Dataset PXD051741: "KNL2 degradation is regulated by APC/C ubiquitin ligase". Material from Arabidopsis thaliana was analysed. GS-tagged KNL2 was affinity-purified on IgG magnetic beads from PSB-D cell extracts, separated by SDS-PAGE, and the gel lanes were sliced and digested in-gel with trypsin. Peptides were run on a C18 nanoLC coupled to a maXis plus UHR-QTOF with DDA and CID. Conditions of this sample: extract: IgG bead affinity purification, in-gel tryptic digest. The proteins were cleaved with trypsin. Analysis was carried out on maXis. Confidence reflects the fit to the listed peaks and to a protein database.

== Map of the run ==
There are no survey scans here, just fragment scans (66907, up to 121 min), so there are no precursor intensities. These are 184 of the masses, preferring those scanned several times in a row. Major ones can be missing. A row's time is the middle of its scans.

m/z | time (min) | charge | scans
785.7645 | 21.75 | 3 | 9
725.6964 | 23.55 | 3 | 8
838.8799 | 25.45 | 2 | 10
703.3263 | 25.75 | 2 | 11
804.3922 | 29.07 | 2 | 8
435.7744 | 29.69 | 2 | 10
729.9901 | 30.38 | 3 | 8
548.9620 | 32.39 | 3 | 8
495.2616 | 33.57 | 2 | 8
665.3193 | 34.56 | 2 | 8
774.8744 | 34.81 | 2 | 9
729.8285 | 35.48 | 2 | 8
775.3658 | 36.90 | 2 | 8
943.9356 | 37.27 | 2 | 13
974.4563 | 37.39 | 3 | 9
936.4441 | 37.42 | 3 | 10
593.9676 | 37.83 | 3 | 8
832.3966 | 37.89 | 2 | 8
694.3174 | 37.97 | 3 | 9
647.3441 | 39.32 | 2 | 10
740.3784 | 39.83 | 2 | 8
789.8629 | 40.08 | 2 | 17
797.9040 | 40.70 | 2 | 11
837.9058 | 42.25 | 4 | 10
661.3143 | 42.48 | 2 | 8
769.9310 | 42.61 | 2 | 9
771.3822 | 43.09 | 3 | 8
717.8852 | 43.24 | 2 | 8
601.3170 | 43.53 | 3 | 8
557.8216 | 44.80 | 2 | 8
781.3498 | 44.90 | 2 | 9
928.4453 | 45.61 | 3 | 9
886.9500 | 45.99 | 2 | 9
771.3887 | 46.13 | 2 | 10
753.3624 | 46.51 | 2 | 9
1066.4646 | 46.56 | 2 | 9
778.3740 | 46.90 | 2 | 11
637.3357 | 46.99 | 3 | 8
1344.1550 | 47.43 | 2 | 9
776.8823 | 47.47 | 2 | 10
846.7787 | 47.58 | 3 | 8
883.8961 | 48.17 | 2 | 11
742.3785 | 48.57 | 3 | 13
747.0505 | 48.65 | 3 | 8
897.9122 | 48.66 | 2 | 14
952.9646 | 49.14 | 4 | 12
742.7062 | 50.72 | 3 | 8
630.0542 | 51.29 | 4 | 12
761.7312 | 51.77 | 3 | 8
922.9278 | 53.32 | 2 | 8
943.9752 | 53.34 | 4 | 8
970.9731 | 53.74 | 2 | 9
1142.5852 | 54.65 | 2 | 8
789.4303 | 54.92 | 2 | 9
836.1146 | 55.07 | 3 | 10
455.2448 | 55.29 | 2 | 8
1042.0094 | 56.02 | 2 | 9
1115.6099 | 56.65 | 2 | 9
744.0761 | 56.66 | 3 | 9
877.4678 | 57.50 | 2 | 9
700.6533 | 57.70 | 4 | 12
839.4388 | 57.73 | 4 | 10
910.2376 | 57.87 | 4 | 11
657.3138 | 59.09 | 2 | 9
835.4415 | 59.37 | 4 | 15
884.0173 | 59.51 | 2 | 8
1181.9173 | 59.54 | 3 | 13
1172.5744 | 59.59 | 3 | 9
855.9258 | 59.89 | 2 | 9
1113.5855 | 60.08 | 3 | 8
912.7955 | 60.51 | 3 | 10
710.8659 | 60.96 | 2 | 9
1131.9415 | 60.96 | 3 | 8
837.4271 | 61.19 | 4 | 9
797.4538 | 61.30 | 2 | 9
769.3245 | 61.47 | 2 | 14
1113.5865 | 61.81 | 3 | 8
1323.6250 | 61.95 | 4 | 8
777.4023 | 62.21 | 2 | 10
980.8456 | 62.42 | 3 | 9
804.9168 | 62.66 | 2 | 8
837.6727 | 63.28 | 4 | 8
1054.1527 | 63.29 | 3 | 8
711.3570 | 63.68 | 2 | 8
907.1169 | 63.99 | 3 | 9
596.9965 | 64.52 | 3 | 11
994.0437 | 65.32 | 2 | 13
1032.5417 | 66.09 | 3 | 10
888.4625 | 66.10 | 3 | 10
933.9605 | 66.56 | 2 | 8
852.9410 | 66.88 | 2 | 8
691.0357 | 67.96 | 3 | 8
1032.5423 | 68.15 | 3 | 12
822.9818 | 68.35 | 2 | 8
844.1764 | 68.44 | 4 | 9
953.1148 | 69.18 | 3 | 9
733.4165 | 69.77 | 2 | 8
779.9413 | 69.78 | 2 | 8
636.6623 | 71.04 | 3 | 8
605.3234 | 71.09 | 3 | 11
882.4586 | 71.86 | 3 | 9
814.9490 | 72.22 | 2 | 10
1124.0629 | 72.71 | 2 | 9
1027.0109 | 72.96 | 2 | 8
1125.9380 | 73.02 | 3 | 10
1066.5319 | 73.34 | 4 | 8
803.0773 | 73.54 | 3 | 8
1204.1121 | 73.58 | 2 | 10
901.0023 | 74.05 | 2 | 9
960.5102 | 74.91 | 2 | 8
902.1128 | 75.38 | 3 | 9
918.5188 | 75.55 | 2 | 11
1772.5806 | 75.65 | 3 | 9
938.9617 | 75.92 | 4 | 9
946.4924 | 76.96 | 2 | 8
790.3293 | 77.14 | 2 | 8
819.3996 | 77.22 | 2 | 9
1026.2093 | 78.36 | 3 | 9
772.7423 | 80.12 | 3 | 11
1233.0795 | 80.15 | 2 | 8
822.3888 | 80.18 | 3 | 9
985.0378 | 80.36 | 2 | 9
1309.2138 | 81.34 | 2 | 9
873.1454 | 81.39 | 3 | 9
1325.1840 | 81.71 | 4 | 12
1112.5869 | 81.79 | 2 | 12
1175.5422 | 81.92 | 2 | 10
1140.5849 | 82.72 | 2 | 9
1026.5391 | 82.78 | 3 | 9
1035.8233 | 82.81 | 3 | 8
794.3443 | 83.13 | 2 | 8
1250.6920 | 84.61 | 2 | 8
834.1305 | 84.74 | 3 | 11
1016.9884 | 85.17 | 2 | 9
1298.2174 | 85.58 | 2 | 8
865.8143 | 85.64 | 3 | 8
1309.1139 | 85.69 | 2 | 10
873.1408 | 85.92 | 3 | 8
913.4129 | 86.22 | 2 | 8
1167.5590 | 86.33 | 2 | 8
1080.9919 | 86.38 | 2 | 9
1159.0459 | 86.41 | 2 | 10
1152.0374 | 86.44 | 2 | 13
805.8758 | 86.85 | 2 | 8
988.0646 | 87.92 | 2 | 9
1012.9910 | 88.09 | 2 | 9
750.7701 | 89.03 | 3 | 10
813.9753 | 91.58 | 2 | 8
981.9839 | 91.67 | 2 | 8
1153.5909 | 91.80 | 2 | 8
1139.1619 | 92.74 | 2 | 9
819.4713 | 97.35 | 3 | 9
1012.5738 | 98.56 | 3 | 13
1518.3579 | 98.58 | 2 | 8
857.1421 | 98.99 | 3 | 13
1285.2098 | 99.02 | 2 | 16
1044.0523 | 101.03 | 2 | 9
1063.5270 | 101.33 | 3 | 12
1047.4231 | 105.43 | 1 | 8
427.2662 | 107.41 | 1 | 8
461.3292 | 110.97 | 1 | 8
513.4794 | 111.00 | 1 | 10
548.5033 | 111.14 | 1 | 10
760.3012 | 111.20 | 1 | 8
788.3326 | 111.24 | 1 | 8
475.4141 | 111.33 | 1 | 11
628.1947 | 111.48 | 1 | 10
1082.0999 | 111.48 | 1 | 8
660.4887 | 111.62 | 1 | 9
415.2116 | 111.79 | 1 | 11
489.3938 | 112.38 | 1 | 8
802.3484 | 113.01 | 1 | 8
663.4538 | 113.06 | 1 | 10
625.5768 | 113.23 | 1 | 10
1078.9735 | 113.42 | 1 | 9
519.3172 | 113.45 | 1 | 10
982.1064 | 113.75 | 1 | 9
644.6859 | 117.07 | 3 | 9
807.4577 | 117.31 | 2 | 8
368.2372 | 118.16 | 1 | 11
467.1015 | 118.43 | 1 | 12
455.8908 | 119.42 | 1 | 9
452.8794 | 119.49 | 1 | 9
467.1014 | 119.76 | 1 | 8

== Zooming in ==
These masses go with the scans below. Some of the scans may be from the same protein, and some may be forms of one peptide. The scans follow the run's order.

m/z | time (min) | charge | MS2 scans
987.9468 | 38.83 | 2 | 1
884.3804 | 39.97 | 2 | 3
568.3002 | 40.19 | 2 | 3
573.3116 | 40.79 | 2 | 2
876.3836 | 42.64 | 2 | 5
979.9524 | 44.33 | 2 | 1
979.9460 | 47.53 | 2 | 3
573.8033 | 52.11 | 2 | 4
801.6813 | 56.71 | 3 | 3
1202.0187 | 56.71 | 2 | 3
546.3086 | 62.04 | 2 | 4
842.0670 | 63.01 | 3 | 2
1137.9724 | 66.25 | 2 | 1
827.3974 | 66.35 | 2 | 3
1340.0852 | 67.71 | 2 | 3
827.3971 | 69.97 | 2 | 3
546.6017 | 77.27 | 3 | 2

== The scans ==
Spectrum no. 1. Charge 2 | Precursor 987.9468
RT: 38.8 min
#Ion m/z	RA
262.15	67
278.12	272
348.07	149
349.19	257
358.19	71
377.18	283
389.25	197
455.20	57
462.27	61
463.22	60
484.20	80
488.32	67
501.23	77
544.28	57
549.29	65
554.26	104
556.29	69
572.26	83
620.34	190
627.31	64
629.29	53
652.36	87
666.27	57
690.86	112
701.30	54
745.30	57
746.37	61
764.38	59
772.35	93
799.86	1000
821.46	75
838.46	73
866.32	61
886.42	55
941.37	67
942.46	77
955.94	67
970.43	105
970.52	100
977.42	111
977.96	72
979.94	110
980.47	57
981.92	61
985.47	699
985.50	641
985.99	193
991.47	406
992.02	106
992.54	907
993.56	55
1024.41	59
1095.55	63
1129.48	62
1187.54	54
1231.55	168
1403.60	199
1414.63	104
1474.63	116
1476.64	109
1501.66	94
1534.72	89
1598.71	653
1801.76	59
Labelled peaks:
m/z 262.15: y2
m/z 278.12: b3
m/z 349.19: a4
m/z 377.18: b4
m/z 462.27: y4
m/z 549.29: y5
m/z 620.34: y6
m/z 799.86: y15++
m/z 1095.55: y10
m/z 1414.63: y13
m/z 1501.66: y14
m/z 1534.72: y15-CH4SO
m/z 1598.71: y15
Top hit: GGYVPSGDM[Oxidation]QSM[Oxidation]IASSLSR [0.99]
Protein: Pentatricopeptide repeat-containing protein At3g02490, mitochondrial (AXX17_At5g15550, A0A178UN18)

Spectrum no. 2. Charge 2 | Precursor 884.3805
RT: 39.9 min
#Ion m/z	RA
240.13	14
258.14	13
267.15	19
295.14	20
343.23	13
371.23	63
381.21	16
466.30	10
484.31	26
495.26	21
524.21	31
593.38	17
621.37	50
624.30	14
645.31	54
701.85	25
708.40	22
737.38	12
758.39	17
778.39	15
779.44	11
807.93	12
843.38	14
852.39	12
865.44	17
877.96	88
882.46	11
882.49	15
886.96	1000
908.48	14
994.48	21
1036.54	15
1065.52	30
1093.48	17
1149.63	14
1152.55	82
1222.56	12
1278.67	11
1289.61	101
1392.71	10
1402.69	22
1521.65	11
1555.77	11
Labelled peaks:
m/z 240.13: b3-CH4SO
m/z 258.14: y2-H2O
m/z 843.38: y7
m/z 852.39: prec-CH4SO++
m/z 1093.48: y9
m/z 1521.65: y14
Top hit: M[Oxidation]VGNEGASYADYAFEK [0.60]; other [0.40]
Protein: Pentatricopeptide repeat-containing protein At3g02490, mitochondrial (AXX17_At5g15550, A0A178UN18), if the peptide is right

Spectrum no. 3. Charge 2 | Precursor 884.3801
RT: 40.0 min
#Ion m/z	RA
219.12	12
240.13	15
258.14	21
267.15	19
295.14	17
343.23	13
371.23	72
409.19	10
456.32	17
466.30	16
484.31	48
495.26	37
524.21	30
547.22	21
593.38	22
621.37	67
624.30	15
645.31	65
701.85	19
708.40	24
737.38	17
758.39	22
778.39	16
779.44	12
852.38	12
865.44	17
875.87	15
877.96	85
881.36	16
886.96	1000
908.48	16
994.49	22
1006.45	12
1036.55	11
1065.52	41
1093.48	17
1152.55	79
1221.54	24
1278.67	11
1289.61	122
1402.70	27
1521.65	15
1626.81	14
Labelled peaks:
m/z 219.12: a2
m/z 240.13: b3-CH4SO
m/z 258.14: y2-H2O
m/z 547.22: b5
m/z 852.38: prec-CH4SO++
m/z 875.87: prec-NH3++
m/z 1006.45: y8
m/z 1093.48: y9
m/z 1221.54: y11
m/z 1521.65: y14
Top hit: M[Oxidation]VGNEGASYADYAFEK [0.90]
Protein: Pentatricopeptide repeat-containing protein At3g02490, mitochondrial (AXX17_At5g15550, A0A178UN18)

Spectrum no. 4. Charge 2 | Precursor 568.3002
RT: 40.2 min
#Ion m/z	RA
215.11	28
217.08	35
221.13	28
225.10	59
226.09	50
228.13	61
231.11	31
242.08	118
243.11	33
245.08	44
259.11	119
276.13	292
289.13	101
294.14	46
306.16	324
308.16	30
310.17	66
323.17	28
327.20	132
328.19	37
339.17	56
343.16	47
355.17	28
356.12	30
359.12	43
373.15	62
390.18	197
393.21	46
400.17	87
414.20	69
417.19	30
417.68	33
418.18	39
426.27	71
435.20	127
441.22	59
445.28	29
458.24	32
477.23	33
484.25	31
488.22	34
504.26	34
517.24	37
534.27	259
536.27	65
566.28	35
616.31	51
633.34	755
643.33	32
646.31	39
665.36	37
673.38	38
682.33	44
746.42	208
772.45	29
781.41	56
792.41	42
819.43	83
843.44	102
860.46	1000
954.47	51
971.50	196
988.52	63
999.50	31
Labelled peaks:
m/z 228.13: internal NI
m/z 243.11: internal QN
m/z 259.11: b2-NH3
m/z 276.13: b2
m/z 289.13: y2-NH3
m/z 306.16: y2
m/z 327.20: internal NIV
m/z 328.19: internal VVE
m/z 373.15: b3-NH3
m/z 390.18: b3
m/z 417.19: y3-H2O
m/z 418.18: y3-NH3
m/z 426.27: internal NIVV
m/z 435.20: y3
m/z 517.24: y4-NH3
m/z 534.27: y4
m/z 616.31: y5-NH3
m/z 633.34: y5
m/z 746.42: y6
m/z 843.44: y7-NH3
m/z 860.46: y7
m/z 971.50: y8-NH3
m/z 988.52: y8
Top hit: FQNIVVEMR [0.99]
Protein: Pentatricopeptide repeat-containing protein At3g02490, mitochondrial (AXX17_At5g15550, A0A178UN18)

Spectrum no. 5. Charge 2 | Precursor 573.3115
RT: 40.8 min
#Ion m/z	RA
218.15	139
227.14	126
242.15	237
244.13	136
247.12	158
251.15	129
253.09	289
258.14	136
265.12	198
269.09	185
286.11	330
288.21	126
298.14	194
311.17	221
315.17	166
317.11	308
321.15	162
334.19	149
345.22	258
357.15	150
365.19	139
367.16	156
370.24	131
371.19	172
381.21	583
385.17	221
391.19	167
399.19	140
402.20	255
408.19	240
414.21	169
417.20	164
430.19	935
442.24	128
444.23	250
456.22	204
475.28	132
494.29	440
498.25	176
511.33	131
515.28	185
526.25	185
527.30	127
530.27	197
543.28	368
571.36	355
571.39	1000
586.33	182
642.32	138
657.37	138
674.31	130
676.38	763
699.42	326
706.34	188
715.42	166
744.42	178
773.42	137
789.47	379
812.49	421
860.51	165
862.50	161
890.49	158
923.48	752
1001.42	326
Labelled peaks:
m/z 269.09: b3-NH3
m/z 286.11: b3
m/z 357.15: b4
m/z 676.38: y6
m/z 789.47: y7
m/z 860.51: y8
Top hit: NGNALTDSLLK [0.90]
Protein: Pentatricopeptide repeat-containing protein At3g02490, mitochondrial (AXX17_At5g15550, A0A178UN18)

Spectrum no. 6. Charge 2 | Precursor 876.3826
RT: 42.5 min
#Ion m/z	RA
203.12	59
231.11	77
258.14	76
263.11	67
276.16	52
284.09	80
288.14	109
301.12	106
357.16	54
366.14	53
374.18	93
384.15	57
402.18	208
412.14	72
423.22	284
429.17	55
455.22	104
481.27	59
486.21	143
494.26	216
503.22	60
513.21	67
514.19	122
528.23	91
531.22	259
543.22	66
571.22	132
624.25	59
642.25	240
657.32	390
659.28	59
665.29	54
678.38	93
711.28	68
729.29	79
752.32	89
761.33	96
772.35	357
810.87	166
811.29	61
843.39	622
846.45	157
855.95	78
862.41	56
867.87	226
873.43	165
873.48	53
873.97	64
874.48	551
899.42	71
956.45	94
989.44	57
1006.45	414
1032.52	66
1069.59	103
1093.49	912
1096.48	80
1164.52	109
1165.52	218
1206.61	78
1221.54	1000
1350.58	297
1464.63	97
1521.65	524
Compared with scan 3, this peptide measures about 15.99 Da lighter. The peaks in common include that scan's y8, y9, y11 and y14. Shifted by that mass: scan 3's b5 to 531.22.
Labelled peaks:
m/z 203.12: a2
m/z 231.11: b2
m/z 258.14: y2-H2O
m/z 276.16: y2
m/z 288.14: b3
m/z 374.18: a4
m/z 402.18: b4
m/z 423.22: y3
m/z 494.26: y4
m/z 503.22: a5
m/z 513.21: b5-H2O
m/z 514.19: b5-NH3
m/z 531.22: b5
m/z 571.22: b6-NH3
m/z 642.25: b7-NH3
m/z 657.32: y5
m/z 659.28: b7
m/z 729.29: b8-NH3
m/z 752.32: y14-H2O++
m/z 761.33: y14++
m/z 772.35: y6
m/z 810.87: y15++
m/z 843.39: y7
m/z 867.87: prec-NH3++
m/z 1006.45: y8
m/z 1093.49: y9
m/z 1164.52: y10
m/z 1221.54: y11
m/z 1350.58: y12
m/z 1464.63: y13
m/z 1521.65: y14
Top hit: MVGNEGASYADYAFEK [0.99]
Protein: Pentatricopeptide repeat-containing protein At3g02490, mitochondrial (AXX17_At5g15550, A0A178UN18)

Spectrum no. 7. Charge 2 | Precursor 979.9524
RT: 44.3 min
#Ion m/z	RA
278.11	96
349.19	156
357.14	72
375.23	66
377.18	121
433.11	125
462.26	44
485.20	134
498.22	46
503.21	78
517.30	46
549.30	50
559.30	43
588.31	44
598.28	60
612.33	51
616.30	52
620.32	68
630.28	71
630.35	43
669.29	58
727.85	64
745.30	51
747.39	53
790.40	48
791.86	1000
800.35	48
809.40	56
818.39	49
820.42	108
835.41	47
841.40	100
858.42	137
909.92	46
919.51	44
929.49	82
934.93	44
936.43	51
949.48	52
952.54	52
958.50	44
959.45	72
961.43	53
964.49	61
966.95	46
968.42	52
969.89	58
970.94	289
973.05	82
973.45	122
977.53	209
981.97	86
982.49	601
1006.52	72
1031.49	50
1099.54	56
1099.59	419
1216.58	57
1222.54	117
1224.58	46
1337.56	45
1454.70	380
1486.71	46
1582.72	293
Relative to scan 1, this peptide measures about 15.99 Da lighter. Recurring here: that scan's b3, b4, y4, y5 and y6. Shifted by that mass, divided by the ion's charge: scan 1's y15 to 1582.72, y15++ to 791.86.
Labelled peaks:
m/z 278.11: b3
m/z 349.19: a4
m/z 375.23: y3
m/z 377.18: b4
m/z 462.26: y4
m/z 549.30: y5
m/z 620.32: y6
m/z 791.86: y15++
m/z 809.40: y16-CH4SO++
m/z 841.40: y16++
m/z 970.94: prec-H2O++
m/z 1582.72: y15
Top hit: GGYVPSGDM[Oxidation]QSMIASSLSR [0.50]; GGYVPSGDMQSM[Oxidation]IASSLSR [0.40]
These differ only in where the modification sits.
Protein: Pentatricopeptide repeat-containing protein At3g02490, mitochondrial (AXX17_At5g15550, A0A178UN18)
Likely co-fragmented peptide: ESASQPAENNPAMDLINR (2+), giving b5 503.21, y5 630.35, y8 929.49, y13 1454.70

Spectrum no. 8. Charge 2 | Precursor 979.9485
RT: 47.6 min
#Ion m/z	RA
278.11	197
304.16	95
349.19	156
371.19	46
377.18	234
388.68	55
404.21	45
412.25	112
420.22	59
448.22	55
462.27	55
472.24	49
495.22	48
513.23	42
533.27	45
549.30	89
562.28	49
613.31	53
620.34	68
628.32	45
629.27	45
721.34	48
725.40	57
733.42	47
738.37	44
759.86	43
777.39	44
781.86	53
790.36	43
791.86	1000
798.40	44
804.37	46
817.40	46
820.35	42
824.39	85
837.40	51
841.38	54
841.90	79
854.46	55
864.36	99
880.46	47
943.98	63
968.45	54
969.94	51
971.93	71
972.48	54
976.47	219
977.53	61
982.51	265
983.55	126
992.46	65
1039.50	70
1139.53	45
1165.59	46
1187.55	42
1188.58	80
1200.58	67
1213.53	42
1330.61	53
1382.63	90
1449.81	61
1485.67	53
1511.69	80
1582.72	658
Relative to scan 1, the neutral mass is about 16.00 Da lighter. Recurring here: scan 1's b3, b4, y4, y5 and y6. Moved by the same mass, divided by the ion's charge: scan 1's y14 to 1485.67, y15 to 1582.72, y15++ to 791.86.
Labelled peaks:
m/z 278.11: b3
m/z 349.19: a4
m/z 377.18: b4
m/z 462.27: y4
m/z 549.30: y5
m/z 620.34: y6
m/z 733.42: y7
m/z 759.86: y15-CH4SO++
m/z 791.86: y15++
m/z 864.36: b9
m/z 880.46: y8
m/z 1485.67: y14
m/z 1582.72: y15
Top hit: GGYVPSGDMQSM[Oxidation]IASSLSR [0.95]
Protein: Pentatricopeptide repeat-containing protein At3g02490, mitochondrial (AXX17_At5g15550, A0A178UN18)
Likely co-fragmented peptide: VANYENETDVSEFQWK (2+), giving b4 448.22, b7 820.35, y6 824.39, y9 1139.53

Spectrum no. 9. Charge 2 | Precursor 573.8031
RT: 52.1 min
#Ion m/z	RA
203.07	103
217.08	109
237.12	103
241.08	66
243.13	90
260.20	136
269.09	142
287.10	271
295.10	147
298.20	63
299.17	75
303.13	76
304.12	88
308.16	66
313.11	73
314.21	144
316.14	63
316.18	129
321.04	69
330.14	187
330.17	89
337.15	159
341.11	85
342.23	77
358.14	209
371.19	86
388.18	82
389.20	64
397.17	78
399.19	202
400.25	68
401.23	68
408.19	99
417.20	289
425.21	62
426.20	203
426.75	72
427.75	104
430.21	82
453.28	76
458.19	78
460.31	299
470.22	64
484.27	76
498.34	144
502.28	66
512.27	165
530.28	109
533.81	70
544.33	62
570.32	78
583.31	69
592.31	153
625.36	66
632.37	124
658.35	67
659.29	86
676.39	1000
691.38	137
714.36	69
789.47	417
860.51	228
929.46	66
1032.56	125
Relative to scan 5, this peptide measures about 0.98 Da heavier. The peaks in common include scan 5's y6, y7 and y8. Moved by the same mass: scan 5's b3 to 287.10, b4 to 358.14.
Labelled peaks:
m/z 260.20: y2
m/z 269.09: b3-H2O
m/z 287.10: b3
m/z 304.12: internal TDS
m/z 314.21: internal SLL
m/z 330.14: a4
m/z 330.17: internal LTD
m/z 341.11: b4-NH3
m/z 358.14: b4
m/z 417.20: internal LTDS
m/z 460.31: y4
m/z 676.39: y6
m/z 789.47: y7
m/z 860.51: y8
Top hit: N[Deamidated]GNALTDSLLK [0.50]; NGN[Deamidated]ALTDSLLK [0.45]
These differ only in where the modification sits.
Protein: Pentatricopeptide repeat-containing protein At3g02490, mitochondrial (AXX17_At5g15550, A0A178UN18)

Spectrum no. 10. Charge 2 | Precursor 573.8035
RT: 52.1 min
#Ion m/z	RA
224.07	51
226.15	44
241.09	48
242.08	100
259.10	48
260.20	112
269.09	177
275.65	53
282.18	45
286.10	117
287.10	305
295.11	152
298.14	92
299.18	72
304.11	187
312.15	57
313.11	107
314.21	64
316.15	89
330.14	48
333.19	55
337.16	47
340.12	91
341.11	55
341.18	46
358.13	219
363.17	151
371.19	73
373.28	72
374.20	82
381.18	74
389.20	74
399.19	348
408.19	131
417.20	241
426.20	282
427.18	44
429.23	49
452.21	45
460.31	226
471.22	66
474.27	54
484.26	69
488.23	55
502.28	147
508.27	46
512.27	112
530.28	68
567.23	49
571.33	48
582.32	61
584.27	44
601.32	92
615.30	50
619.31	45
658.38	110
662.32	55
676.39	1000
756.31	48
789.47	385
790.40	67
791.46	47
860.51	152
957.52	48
Relative to scan 5, the neutral mass is about 0.98 Da heavier. Shared peaks include scan 5's y6, y7 and y8. Moved by the same mass: that scan's b3 to 287.10, b4 to 358.13.
Labelled peaks:
m/z 259.10: a3
m/z 260.20: y2
m/z 269.09: b3-H2O
m/z 287.10: b3
m/z 298.14: internal DSL-H2O
m/z 314.21: internal SLL
m/z 316.15: internal DSL
m/z 330.14: a4
m/z 340.12: b4-H2O
m/z 341.11: b4-NH3
m/z 358.13: b4
m/z 373.28: y3
m/z 417.20: internal LTDS
m/z 460.31: y4
m/z 471.22: b5
m/z 658.38: y6-H2O
m/z 676.39: y6
m/z 789.47: y7
m/z 860.51: y8
m/z 957.52: y9-NH3
Top hit: N[Deamidated]GNALTDSLLK [0.95]
Protein: Pentatricopeptide repeat-containing protein At3g02490, mitochondrial (AXX17_At5g15550, A0A178UN18)

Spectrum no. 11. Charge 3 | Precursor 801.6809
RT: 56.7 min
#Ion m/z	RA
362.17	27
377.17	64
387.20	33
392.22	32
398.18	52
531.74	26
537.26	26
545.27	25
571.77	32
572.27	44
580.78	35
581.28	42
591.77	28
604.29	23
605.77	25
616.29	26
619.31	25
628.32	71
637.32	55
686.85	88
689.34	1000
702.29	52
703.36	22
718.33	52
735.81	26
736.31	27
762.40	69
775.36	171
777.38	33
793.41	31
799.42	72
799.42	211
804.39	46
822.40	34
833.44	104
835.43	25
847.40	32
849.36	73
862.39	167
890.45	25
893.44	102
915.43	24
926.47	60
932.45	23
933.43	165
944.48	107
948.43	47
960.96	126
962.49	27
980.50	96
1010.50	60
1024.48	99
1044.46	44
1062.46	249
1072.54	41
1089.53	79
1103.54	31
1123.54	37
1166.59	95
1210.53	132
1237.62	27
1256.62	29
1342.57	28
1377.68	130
Labelled peaks:
m/z 362.17: internal FVD
m/z 377.17: y3
m/z 531.74: y10++
m/z 604.29: y5
m/z 605.77: b10++
m/z 702.29: b6
m/z 718.33: y6
m/z 735.81: b12++
m/z 736.31: b12++ isotope
m/z 775.36: y7
m/z 849.36: b7
m/z 862.39: y8
m/z 915.43: y9-H2O
m/z 933.43: y9
m/z 948.43: b8
m/z 1044.46: y10-H2O
m/z 1062.46: y10
m/z 1210.53: b10
Top hit: KEEADEFVDFMEASGNNLDDK [0.99]
Protein: Pentatricopeptide repeat-containing protein At3g02490, mitochondrial (AXX17_At5g15550, A0A178UN18)

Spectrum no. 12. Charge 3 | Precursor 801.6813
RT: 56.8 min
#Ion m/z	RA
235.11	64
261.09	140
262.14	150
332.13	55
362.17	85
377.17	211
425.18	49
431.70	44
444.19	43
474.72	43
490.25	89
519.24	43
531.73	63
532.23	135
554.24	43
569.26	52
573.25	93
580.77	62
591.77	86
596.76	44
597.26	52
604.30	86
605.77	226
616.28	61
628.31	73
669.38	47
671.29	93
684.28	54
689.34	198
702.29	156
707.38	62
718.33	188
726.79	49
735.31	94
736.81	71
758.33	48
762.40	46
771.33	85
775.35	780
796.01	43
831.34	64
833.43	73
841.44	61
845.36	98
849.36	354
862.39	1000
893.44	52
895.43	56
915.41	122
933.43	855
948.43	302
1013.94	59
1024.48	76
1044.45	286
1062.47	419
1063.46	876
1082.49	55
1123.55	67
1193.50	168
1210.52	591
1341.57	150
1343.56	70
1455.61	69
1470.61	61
The same precursor as scan 11 and at about the same time. Recurring here: that scan's y3, y5, y6, y7, y8, y9, y10 and y10++.
Labelled peaks:
m/z 261.09: internal ME
m/z 262.14: y2
m/z 332.13: internal MEA
m/z 362.17: internal FVD
m/z 377.17: y3
m/z 425.18: b7++
m/z 431.70: y8++
m/z 474.72: b8++
m/z 490.25: y4
m/z 531.73: y10++
m/z 532.23: b9++
m/z 573.25: b5
m/z 596.76: b10-H2O++
m/z 597.26: y11++
m/z 604.30: y5
m/z 605.77: b10++
m/z 671.29: b11++
m/z 684.28: b6-H2O
m/z 702.29: b6
m/z 718.33: y6
m/z 726.79: b12-H2O++
m/z 758.33: y7-NH3
m/z 771.33: b13++
m/z 775.35: y7
m/z 796.01: prec-NH3+++
m/z 845.36: y8-NH3
m/z 849.36: b7
m/z 862.39: y8
m/z 915.41: y9-H2O
m/z 933.43: y9
m/z 948.43: b8
m/z 1013.94: b18++
m/z 1044.45: y10-H2O
m/z 1062.47: y10
m/z 1063.46: b9
m/z 1193.50: y11
m/z 1210.52: b10
m/z 1341.57: b11
m/z 1455.61: y13
m/z 1470.61: b12
Top hit: KEEADEFVDFMEASGNNLDDK [0.99]
Protein: Pentatricopeptide repeat-containing protein At3g02490, mitochondrial (AXX17_At5g15550, A0A178UN18)

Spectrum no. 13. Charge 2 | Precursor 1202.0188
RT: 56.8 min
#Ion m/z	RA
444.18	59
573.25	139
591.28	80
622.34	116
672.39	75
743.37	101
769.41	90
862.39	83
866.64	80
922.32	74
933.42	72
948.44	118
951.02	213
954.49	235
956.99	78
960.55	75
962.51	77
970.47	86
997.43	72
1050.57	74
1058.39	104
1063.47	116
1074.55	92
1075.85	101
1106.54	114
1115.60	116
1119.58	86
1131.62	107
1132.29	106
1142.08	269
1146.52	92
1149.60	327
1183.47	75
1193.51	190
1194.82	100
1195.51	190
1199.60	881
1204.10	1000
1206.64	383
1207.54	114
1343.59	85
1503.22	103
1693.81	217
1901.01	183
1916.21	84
The same neutral mass as scan 12, at another charge and at about the same time. Shared peaks include scan 12's b5, b8, b9, y8, y9 and y11.
Labelled peaks:
m/z 573.25: b5
m/z 862.39: y8
m/z 933.42: y9
m/z 948.44: b8
m/z 1063.47: b9
m/z 1193.51: y11
Top hit: KEEADEFVDFMEASGNNLDDK [0.90]
Protein: Pentatricopeptide repeat-containing protein At3g02490, mitochondrial (AXX17_At5g15550, A0A178UN18)

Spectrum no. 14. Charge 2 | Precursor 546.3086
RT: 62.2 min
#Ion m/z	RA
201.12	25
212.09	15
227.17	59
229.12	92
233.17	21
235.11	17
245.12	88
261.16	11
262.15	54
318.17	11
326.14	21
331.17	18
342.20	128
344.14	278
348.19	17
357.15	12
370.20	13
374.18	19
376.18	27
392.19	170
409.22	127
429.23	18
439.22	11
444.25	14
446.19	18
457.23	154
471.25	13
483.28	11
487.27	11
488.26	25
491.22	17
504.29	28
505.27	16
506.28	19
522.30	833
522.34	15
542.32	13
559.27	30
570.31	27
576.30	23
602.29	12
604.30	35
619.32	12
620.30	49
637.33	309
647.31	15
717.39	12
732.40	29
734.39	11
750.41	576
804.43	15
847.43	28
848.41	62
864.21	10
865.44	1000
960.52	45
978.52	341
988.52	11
Labelled peaks:
m/z 201.12: internal LD-CO
m/z 227.17: b2
m/z 229.12: internal LD
m/z 235.11: internal FS
m/z 245.12: y2-NH3
m/z 262.15: y2
m/z 342.20: b3
m/z 344.14: internal DLD
m/z 348.19: internal LFS
m/z 376.18: internal DLF
m/z 392.19: y3-NH3
m/z 409.22: y3
m/z 457.23: internal LDLD
m/z 504.29: y4-H2O
m/z 505.27: y4-NH3
m/z 522.30: y4
m/z 542.32: a5
m/z 570.31: b5
m/z 619.32: y5-H2O
m/z 620.30: y5-NH3
m/z 637.33: y5
m/z 732.40: y6-H2O
m/z 750.41: y6
m/z 847.43: y7-H2O
m/z 848.41: y7-NH3
m/z 865.44: y7
m/z 960.52: y8-H2O
m/z 978.52: y8
Top hit: ILDLDLFSR [0.99]
Protein: Pentatricopeptide repeat-containing protein At3g02490, mitochondrial (AXX17_At5g15550, A0A178UN18)

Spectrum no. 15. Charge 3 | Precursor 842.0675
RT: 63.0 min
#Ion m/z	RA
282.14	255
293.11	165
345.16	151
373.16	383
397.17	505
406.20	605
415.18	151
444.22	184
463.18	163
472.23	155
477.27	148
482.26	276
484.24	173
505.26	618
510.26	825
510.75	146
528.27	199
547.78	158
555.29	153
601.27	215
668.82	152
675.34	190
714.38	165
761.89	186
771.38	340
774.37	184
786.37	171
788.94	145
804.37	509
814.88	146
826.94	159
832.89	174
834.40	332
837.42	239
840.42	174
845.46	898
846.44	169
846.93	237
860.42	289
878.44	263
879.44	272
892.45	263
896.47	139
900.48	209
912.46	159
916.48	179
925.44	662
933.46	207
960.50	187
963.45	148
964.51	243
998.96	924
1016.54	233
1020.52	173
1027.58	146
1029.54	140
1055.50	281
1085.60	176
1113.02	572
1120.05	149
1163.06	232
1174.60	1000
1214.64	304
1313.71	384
Labelled peaks:
m/z 282.14: b3-H2O
m/z 397.17: b4-H2O
m/z 415.18: b4
m/z 463.18: y3
m/z 510.26: b5-H2O
m/z 528.27: b5
m/z 675.34: b6
m/z 774.37: y6
m/z 786.37: b7-H2O
m/z 804.37: b7
m/z 925.44: y17++
m/z 998.96: y18++
m/z 1055.50: y19++
m/z 1113.02: y20++
Top hit: EAVDLFEIAMAGSSSNKPTLHC[Carbamidomethyl]F [0.90]
Protein: Pentatricopeptide repeat-containing protein At3g02490, mitochondrial (AXX17_At5g15550, A0A178UN18)

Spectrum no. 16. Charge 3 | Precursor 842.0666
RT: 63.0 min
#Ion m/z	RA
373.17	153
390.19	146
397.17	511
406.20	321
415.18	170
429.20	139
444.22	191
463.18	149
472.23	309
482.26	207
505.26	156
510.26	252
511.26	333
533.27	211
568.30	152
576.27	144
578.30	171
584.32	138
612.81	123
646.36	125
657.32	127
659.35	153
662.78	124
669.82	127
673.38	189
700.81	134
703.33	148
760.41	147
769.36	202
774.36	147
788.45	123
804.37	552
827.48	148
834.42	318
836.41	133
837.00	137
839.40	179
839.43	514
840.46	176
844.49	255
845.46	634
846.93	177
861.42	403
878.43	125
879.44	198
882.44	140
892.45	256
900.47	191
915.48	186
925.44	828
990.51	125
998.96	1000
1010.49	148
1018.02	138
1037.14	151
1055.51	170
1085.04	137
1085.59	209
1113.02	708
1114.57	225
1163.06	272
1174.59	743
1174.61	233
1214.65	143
The same precursor as scan 15 and at about the same time. Shared peaks include scan 15's b4, b7, y3, y6, y17++, y18++, y19++ and y20++.
Labelled peaks:
m/z 397.17: b4-H2O
m/z 415.18: b4
m/z 463.18: y3
m/z 510.26: b5-H2O
m/z 657.32: b6-H2O
m/z 703.33: y13++
m/z 774.36: y6
m/z 804.37: b7
m/z 925.44: y17++
m/z 998.96: y18++
m/z 1055.51: y19++
m/z 1113.02: y20++
Top hit: EAVDLFEIAMAGSSSNKPTLHC[Carbamidomethyl]F [0.90]
Protein: Pentatricopeptide repeat-containing protein At3g02490, mitochondrial (AXX17_At5g15550, A0A178UN18)

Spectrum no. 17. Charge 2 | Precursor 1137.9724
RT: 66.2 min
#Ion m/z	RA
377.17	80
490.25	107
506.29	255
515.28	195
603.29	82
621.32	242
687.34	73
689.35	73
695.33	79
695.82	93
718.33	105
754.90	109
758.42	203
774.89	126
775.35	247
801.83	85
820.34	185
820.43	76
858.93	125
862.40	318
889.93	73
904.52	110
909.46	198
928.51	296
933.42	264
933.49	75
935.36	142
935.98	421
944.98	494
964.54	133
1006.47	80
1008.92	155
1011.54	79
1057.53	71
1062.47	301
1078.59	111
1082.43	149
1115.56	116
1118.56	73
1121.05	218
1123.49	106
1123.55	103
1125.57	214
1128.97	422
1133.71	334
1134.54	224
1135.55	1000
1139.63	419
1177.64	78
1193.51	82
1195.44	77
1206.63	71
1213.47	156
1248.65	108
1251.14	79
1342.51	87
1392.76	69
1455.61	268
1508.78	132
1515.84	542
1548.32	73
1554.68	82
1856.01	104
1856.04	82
Relative to scan 11, this peptide measures about 128.09 Da lighter. Shared peaks include that scan's y3, y6, y7, y8, y9 and y10. Moved by the same mass: scan 11's b8 to 820.34 (b7 here), b10 to 1082.43 (b9 here).
Labelled peaks:
m/z 377.17: y3
m/z 490.25: y4
m/z 718.33: y6
m/z 775.35: y7
m/z 820.34: b7
m/z 862.40: y8
m/z 933.42: y9
m/z 935.36: b8
m/z 1008.92: y18++
m/z 1062.47: y10
m/z 1082.43: b9
m/z 1128.97: prec-H2O++
m/z 1193.51: y11
m/z 1195.44: b10-H2O
m/z 1213.47: b10
m/z 1342.51: b11
m/z 1455.61: y13
m/z 1554.68: y14
Top hit: EEADEFVDFMEASGNNLDDK [0.99]
Protein: Pentatricopeptide repeat-containing protein At3g02490, mitochondrial (AXX17_At5g15550, A0A178UN18)

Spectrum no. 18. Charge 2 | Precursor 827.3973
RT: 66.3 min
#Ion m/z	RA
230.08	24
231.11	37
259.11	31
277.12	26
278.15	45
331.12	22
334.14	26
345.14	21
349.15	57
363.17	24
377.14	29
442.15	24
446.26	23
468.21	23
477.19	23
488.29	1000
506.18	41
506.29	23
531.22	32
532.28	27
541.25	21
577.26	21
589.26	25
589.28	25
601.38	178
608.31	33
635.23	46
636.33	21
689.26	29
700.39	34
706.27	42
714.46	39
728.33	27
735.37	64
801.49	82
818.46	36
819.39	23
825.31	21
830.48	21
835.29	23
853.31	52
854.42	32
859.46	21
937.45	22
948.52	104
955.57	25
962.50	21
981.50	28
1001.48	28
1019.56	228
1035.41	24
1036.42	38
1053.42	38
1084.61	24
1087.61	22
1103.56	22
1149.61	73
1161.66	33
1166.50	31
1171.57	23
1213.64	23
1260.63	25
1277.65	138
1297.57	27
Labelled peaks:
m/z 230.08: b3
m/z 259.11: internal FE-H2O
m/z 277.12: internal FE
m/z 278.15: y2
m/z 334.14: internal GFE
m/z 349.15: a4
m/z 377.14: b4
m/z 488.29: y4
m/z 506.18: b5
m/z 601.38: y5
m/z 635.23: b6
m/z 706.27: b7
m/z 714.46: y6
m/z 801.49: y7
m/z 825.31: a8
m/z 835.29: b8-H2O
m/z 853.31: b8
m/z 948.52: y8
m/z 1019.56: y9
m/z 1035.41: b10-H2O
m/z 1053.42: b10
m/z 1084.61: y10-CH4SO
m/z 1166.50: b11
m/z 1260.63: y11-NH3
m/z 1277.65: y11
Top hit: DGGFEEAM[Oxidation]SLLPIMK [0.99]
Protein: Pentatricopeptide repeat-containing protein At3g02490, mitochondrial (AXX17_At5g15550, A0A178UN18)

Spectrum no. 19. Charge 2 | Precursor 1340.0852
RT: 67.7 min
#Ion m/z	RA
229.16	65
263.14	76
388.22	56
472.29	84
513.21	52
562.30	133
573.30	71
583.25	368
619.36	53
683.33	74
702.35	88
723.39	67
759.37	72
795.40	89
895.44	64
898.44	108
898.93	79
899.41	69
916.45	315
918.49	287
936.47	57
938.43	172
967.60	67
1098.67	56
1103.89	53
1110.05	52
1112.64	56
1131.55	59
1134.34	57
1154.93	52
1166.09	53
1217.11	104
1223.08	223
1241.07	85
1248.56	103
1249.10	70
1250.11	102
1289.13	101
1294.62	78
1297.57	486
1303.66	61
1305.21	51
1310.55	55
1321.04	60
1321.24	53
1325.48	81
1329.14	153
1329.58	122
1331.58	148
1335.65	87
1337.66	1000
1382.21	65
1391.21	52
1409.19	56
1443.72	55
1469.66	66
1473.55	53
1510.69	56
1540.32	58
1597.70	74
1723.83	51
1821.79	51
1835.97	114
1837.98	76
Labelled peaks:
m/z 573.30: b6
m/z 583.25: y4
m/z 702.35: b7
m/z 759.37: b8
m/z 795.40: y6
m/z 1597.70: y14
Top hit: AMASLVEGYC[Carbamidomethyl]DSGDLDEALVC[Carbamidomethyl]FEK [0.90]
Protein: Pentatricopeptide repeat-containing protein At3g02490, mitochondrial (AXX17_At5g15550, A0A178UN18)

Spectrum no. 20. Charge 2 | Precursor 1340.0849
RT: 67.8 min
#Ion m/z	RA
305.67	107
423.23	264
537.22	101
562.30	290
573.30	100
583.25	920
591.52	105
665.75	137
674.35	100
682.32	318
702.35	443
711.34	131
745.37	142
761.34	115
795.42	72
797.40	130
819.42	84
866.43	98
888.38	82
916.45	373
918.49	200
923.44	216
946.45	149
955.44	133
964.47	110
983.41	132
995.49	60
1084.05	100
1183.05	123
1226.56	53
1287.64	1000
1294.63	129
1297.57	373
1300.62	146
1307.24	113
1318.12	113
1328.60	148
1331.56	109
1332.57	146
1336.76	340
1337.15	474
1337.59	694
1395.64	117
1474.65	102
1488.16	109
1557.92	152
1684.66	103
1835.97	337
The same precursor as scan 19 and at about the same time. Shared peaks include scan 19's b6, b7, y4 and y6.
Labelled peaks:
m/z 423.23: y3
m/z 573.30: b6
m/z 583.25: y4
m/z 674.35: a7
m/z 682.32: y5
m/z 702.35: b7
m/z 795.42: y6
m/z 866.43: y7
m/z 995.49: y8
m/z 1331.56: prec-NH3++
m/z 1395.64: y12
m/z 1684.66: b16
Top hit: AMASLVEGYC[Carbamidomethyl]DSGDLDEALVC[Carbamidomethyl]FEK [0.90]
Protein: Pentatricopeptide repeat-containing protein At3g02490, mitochondrial (AXX17_At5g15550, A0A178UN18)

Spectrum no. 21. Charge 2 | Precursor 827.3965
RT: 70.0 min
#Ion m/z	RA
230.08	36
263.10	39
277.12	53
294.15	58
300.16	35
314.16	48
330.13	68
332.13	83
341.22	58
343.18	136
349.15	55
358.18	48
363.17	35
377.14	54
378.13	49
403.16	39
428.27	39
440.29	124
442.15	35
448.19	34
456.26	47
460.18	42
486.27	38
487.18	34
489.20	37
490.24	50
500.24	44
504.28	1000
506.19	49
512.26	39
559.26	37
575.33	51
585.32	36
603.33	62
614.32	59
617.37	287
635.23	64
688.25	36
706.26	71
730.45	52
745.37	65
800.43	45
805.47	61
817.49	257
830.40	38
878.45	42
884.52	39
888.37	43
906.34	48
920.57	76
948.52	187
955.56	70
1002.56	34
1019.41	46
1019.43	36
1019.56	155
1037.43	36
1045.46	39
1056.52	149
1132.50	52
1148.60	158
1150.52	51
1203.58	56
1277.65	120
Same precursor as scan 18, but 4 min later. A modification may sit on another residue here, which would move the fragments between the two sites. Recurring here: that scan's b4, b5, b6, b7, y8, y9 and y11.
Labelled peaks:
m/z 277.12: y2-NH3
m/z 294.15: y2
m/z 330.13: internal EEA
m/z 349.15: a4
m/z 358.18: internal PIM[Oxidation]
m/z 377.14: b4
m/z 440.29: y4-CH4SO
m/z 486.27: y4-H2O
m/z 504.28: y4
m/z 506.19: b5
m/z 617.37: y5
m/z 635.23: b6
m/z 688.25: b7-H2O
m/z 706.26: b7
m/z 730.45: y6
m/z 817.49: y7
m/z 884.52: y8-CH4SO
m/z 906.34: b9-H2O
m/z 948.52: y8
m/z 955.56: y9-CH4SO
m/z 1019.41: b10-H2O
m/z 1019.56: y9
m/z 1037.43: b10
m/z 1132.50: b11-H2O
m/z 1148.60: y10
m/z 1277.65: y11
Top hit: DGGFEEAMSLLPIM[Oxidation]K [0.99]
Protein: Pentatricopeptide repeat-containing protein At3g02490, mitochondrial (AXX17_At5g15550, A0A178UN18)

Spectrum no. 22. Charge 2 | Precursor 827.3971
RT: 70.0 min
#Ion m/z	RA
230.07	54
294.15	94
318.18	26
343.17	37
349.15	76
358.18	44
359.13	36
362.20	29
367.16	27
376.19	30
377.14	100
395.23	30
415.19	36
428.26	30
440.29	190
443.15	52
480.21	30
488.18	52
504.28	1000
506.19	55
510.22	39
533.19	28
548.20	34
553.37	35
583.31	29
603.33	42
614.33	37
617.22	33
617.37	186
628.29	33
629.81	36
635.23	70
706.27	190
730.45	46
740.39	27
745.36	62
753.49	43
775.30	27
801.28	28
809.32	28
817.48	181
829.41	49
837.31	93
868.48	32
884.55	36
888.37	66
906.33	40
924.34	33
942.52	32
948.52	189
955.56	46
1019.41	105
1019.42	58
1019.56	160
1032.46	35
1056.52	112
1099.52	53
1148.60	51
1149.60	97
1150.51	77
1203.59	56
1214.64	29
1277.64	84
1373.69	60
Same precursor as scan 18, but 4 min later. A modification may sit on another residue here, which would move the fragments between the two sites. Shared peaks include that scan's b3, b4, b5, b6, b7, y8, y9 and y11.
Labelled peaks:
m/z 230.07: b3
m/z 294.15: y2
m/z 349.15: a4
m/z 358.18: internal PIM[Oxidation]
m/z 359.13: b4-H2O
m/z 377.14: b4
m/z 440.29: y4-CH4SO
m/z 488.18: b5-H2O
m/z 504.28: y4
m/z 506.19: b5
m/z 553.37: y5-CH4SO
m/z 617.22: b6-H2O
m/z 617.37: y5
m/z 635.23: b6
m/z 706.27: b7
m/z 730.45: y6
m/z 817.48: y7
m/z 837.31: b8
m/z 906.33: b9-H2O
m/z 924.34: b9
m/z 948.52: y8
m/z 1019.41: b10-H2O
m/z 1019.56: y9
m/z 1148.60: y10
m/z 1150.51: b11
m/z 1277.64: y11
Top hit: DGGFEEAMSLLPIM[Oxidation]K [0.99]
Protein: Pentatricopeptide repeat-containing protein At3g02490, mitochondrial (AXX17_At5g15550, A0A178UN18)

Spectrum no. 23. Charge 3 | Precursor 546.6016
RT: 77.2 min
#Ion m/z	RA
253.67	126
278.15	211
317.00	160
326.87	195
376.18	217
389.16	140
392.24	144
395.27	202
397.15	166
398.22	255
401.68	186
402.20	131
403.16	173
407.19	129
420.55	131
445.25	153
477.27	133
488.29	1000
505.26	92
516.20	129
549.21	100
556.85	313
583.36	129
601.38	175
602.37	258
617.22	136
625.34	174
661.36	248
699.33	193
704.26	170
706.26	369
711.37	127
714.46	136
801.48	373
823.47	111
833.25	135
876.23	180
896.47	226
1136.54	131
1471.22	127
Compared with scan 21, the neutral mass is about 16.00 Da lighter. Shared peaks include that scan's b7. Shifted by that mass: scan 21's y2 to 278.15, y4 to 488.29, y5 to 601.38, y6 to 714.46, y7 to 801.48.
Labelled peaks:
m/z 278.15: y2
m/z 392.24: y7-H2O++
m/z 488.29: y4
m/z 601.38: y5
m/z 617.22: b6-H2O
m/z 706.26: b7
m/z 714.46: y6
m/z 801.48: y7
Top hit: DGGFEEAMSLLPIMK [0.90]
Protein: Pentatricopeptide repeat-containing protein At3g02490, mitochondrial (AXX17_At5g15550, A0A178UN18)

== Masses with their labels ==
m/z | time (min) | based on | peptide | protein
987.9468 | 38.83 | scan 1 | GGYVPSGDM[Oxidation]QSM[Oxidation]IASSLSR | Pentatricopeptide repeat-containing protein At3g02490, mitochondrial (A0A178UN18)
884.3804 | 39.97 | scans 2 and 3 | M[Oxidation]VGNEGASYADYAFEK | Pentatricopeptide repeat-containing protein At3g02490, mitochondrial (A0A178UN18)
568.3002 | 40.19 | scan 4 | FQNIVVEMR | Pentatricopeptide repeat-containing protein At3g02490, mitochondrial (A0A178UN18)
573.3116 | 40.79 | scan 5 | NGNALTDSLLK | Pentatricopeptide repeat-containing protein At3g02490, mitochondrial (A0A178UN18)
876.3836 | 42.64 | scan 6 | MVGNEGASYADYAFEK | Pentatricopeptide repeat-containing protein At3g02490, mitochondrial (A0A178UN18)
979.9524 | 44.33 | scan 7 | GGYVPSGDM[Oxidation]QSMIASSLSR (site uncertain) | Pentatricopeptide repeat-containing protein At3g02490, mitochondrial (A0A178UN18)
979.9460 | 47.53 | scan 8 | GGYVPSGDMQSM[Oxidation]IASSLSR | Pentatricopeptide repeat-containing protein At3g02490, mitochondrial (A0A178UN18)
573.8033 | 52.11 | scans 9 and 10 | N[Deamidated]GNALTDSLLK | Pentatricopeptide repeat-containing protein At3g02490, mitochondrial (A0A178UN18)
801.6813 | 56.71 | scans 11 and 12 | KEEADEFVDFMEASGNNLDDK | Pentatricopeptide repeat-containing protein At3g02490, mitochondrial (A0A178UN18)
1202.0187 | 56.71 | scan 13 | KEEADEFVDFMEASGNNLDDK | Pentatricopeptide repeat-containing protein At3g02490, mitochondrial (A0A178UN18)
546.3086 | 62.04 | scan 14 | ILDLDLFSR | Pentatricopeptide repeat-containing protein At3g02490, mitochondrial (A0A178UN18)
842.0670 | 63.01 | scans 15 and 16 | EAVDLFEIAMAGSSSNKPTLHC[Carbamidomethyl]F | Pentatricopeptide repeat-containing protein At3g02490, mitochondrial (A0A178UN18)
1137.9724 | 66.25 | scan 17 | EEADEFVDFMEASGNNLDDK | Pentatricopeptide repeat-containing protein At3g02490, mitochondrial (A0A178UN18)
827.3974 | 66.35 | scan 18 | DGGFEEAM[Oxidation]SLLPIMK | Pentatricopeptide repeat-containing protein At3g02490, mitochondrial (A0A178UN18)
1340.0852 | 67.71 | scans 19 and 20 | AMASLVEGYC[Carbamidomethyl]DSGDLDEALVC[Carbamidomethyl]FEK | Pentatricopeptide repeat-containing protein At3g02490, mitochondrial (A0A178UN18)
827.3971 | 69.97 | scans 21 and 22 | DGGFEEAMSLLPIM[Oxidation]K | Pentatricopeptide repeat-containing protein At3g02490, mitochondrial (A0A178UN18)
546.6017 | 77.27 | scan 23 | DGGFEEAMSLLPIMK | Pentatricopeptide repeat-containing protein At3g02490, mitochondrial (A0A178UN18)

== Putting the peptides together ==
- Scans 1, 3, 4, 5, 6, 7, 8, 9, 10, 11, 12, 13, 14, 15, 16, 17, 18, 19, 20, 21, 22 and 23: 10 peptides of Pentatricopeptide repeat-containing protein At3g02490, mitochondrial (AXX17_At5g15550, A0A178UN18). These scans cover residues 306-314, 340-362, 374-382, 390-400, 425-443, 447-507 and 556-570 of its 667 residues. Scan 2 may belong here too.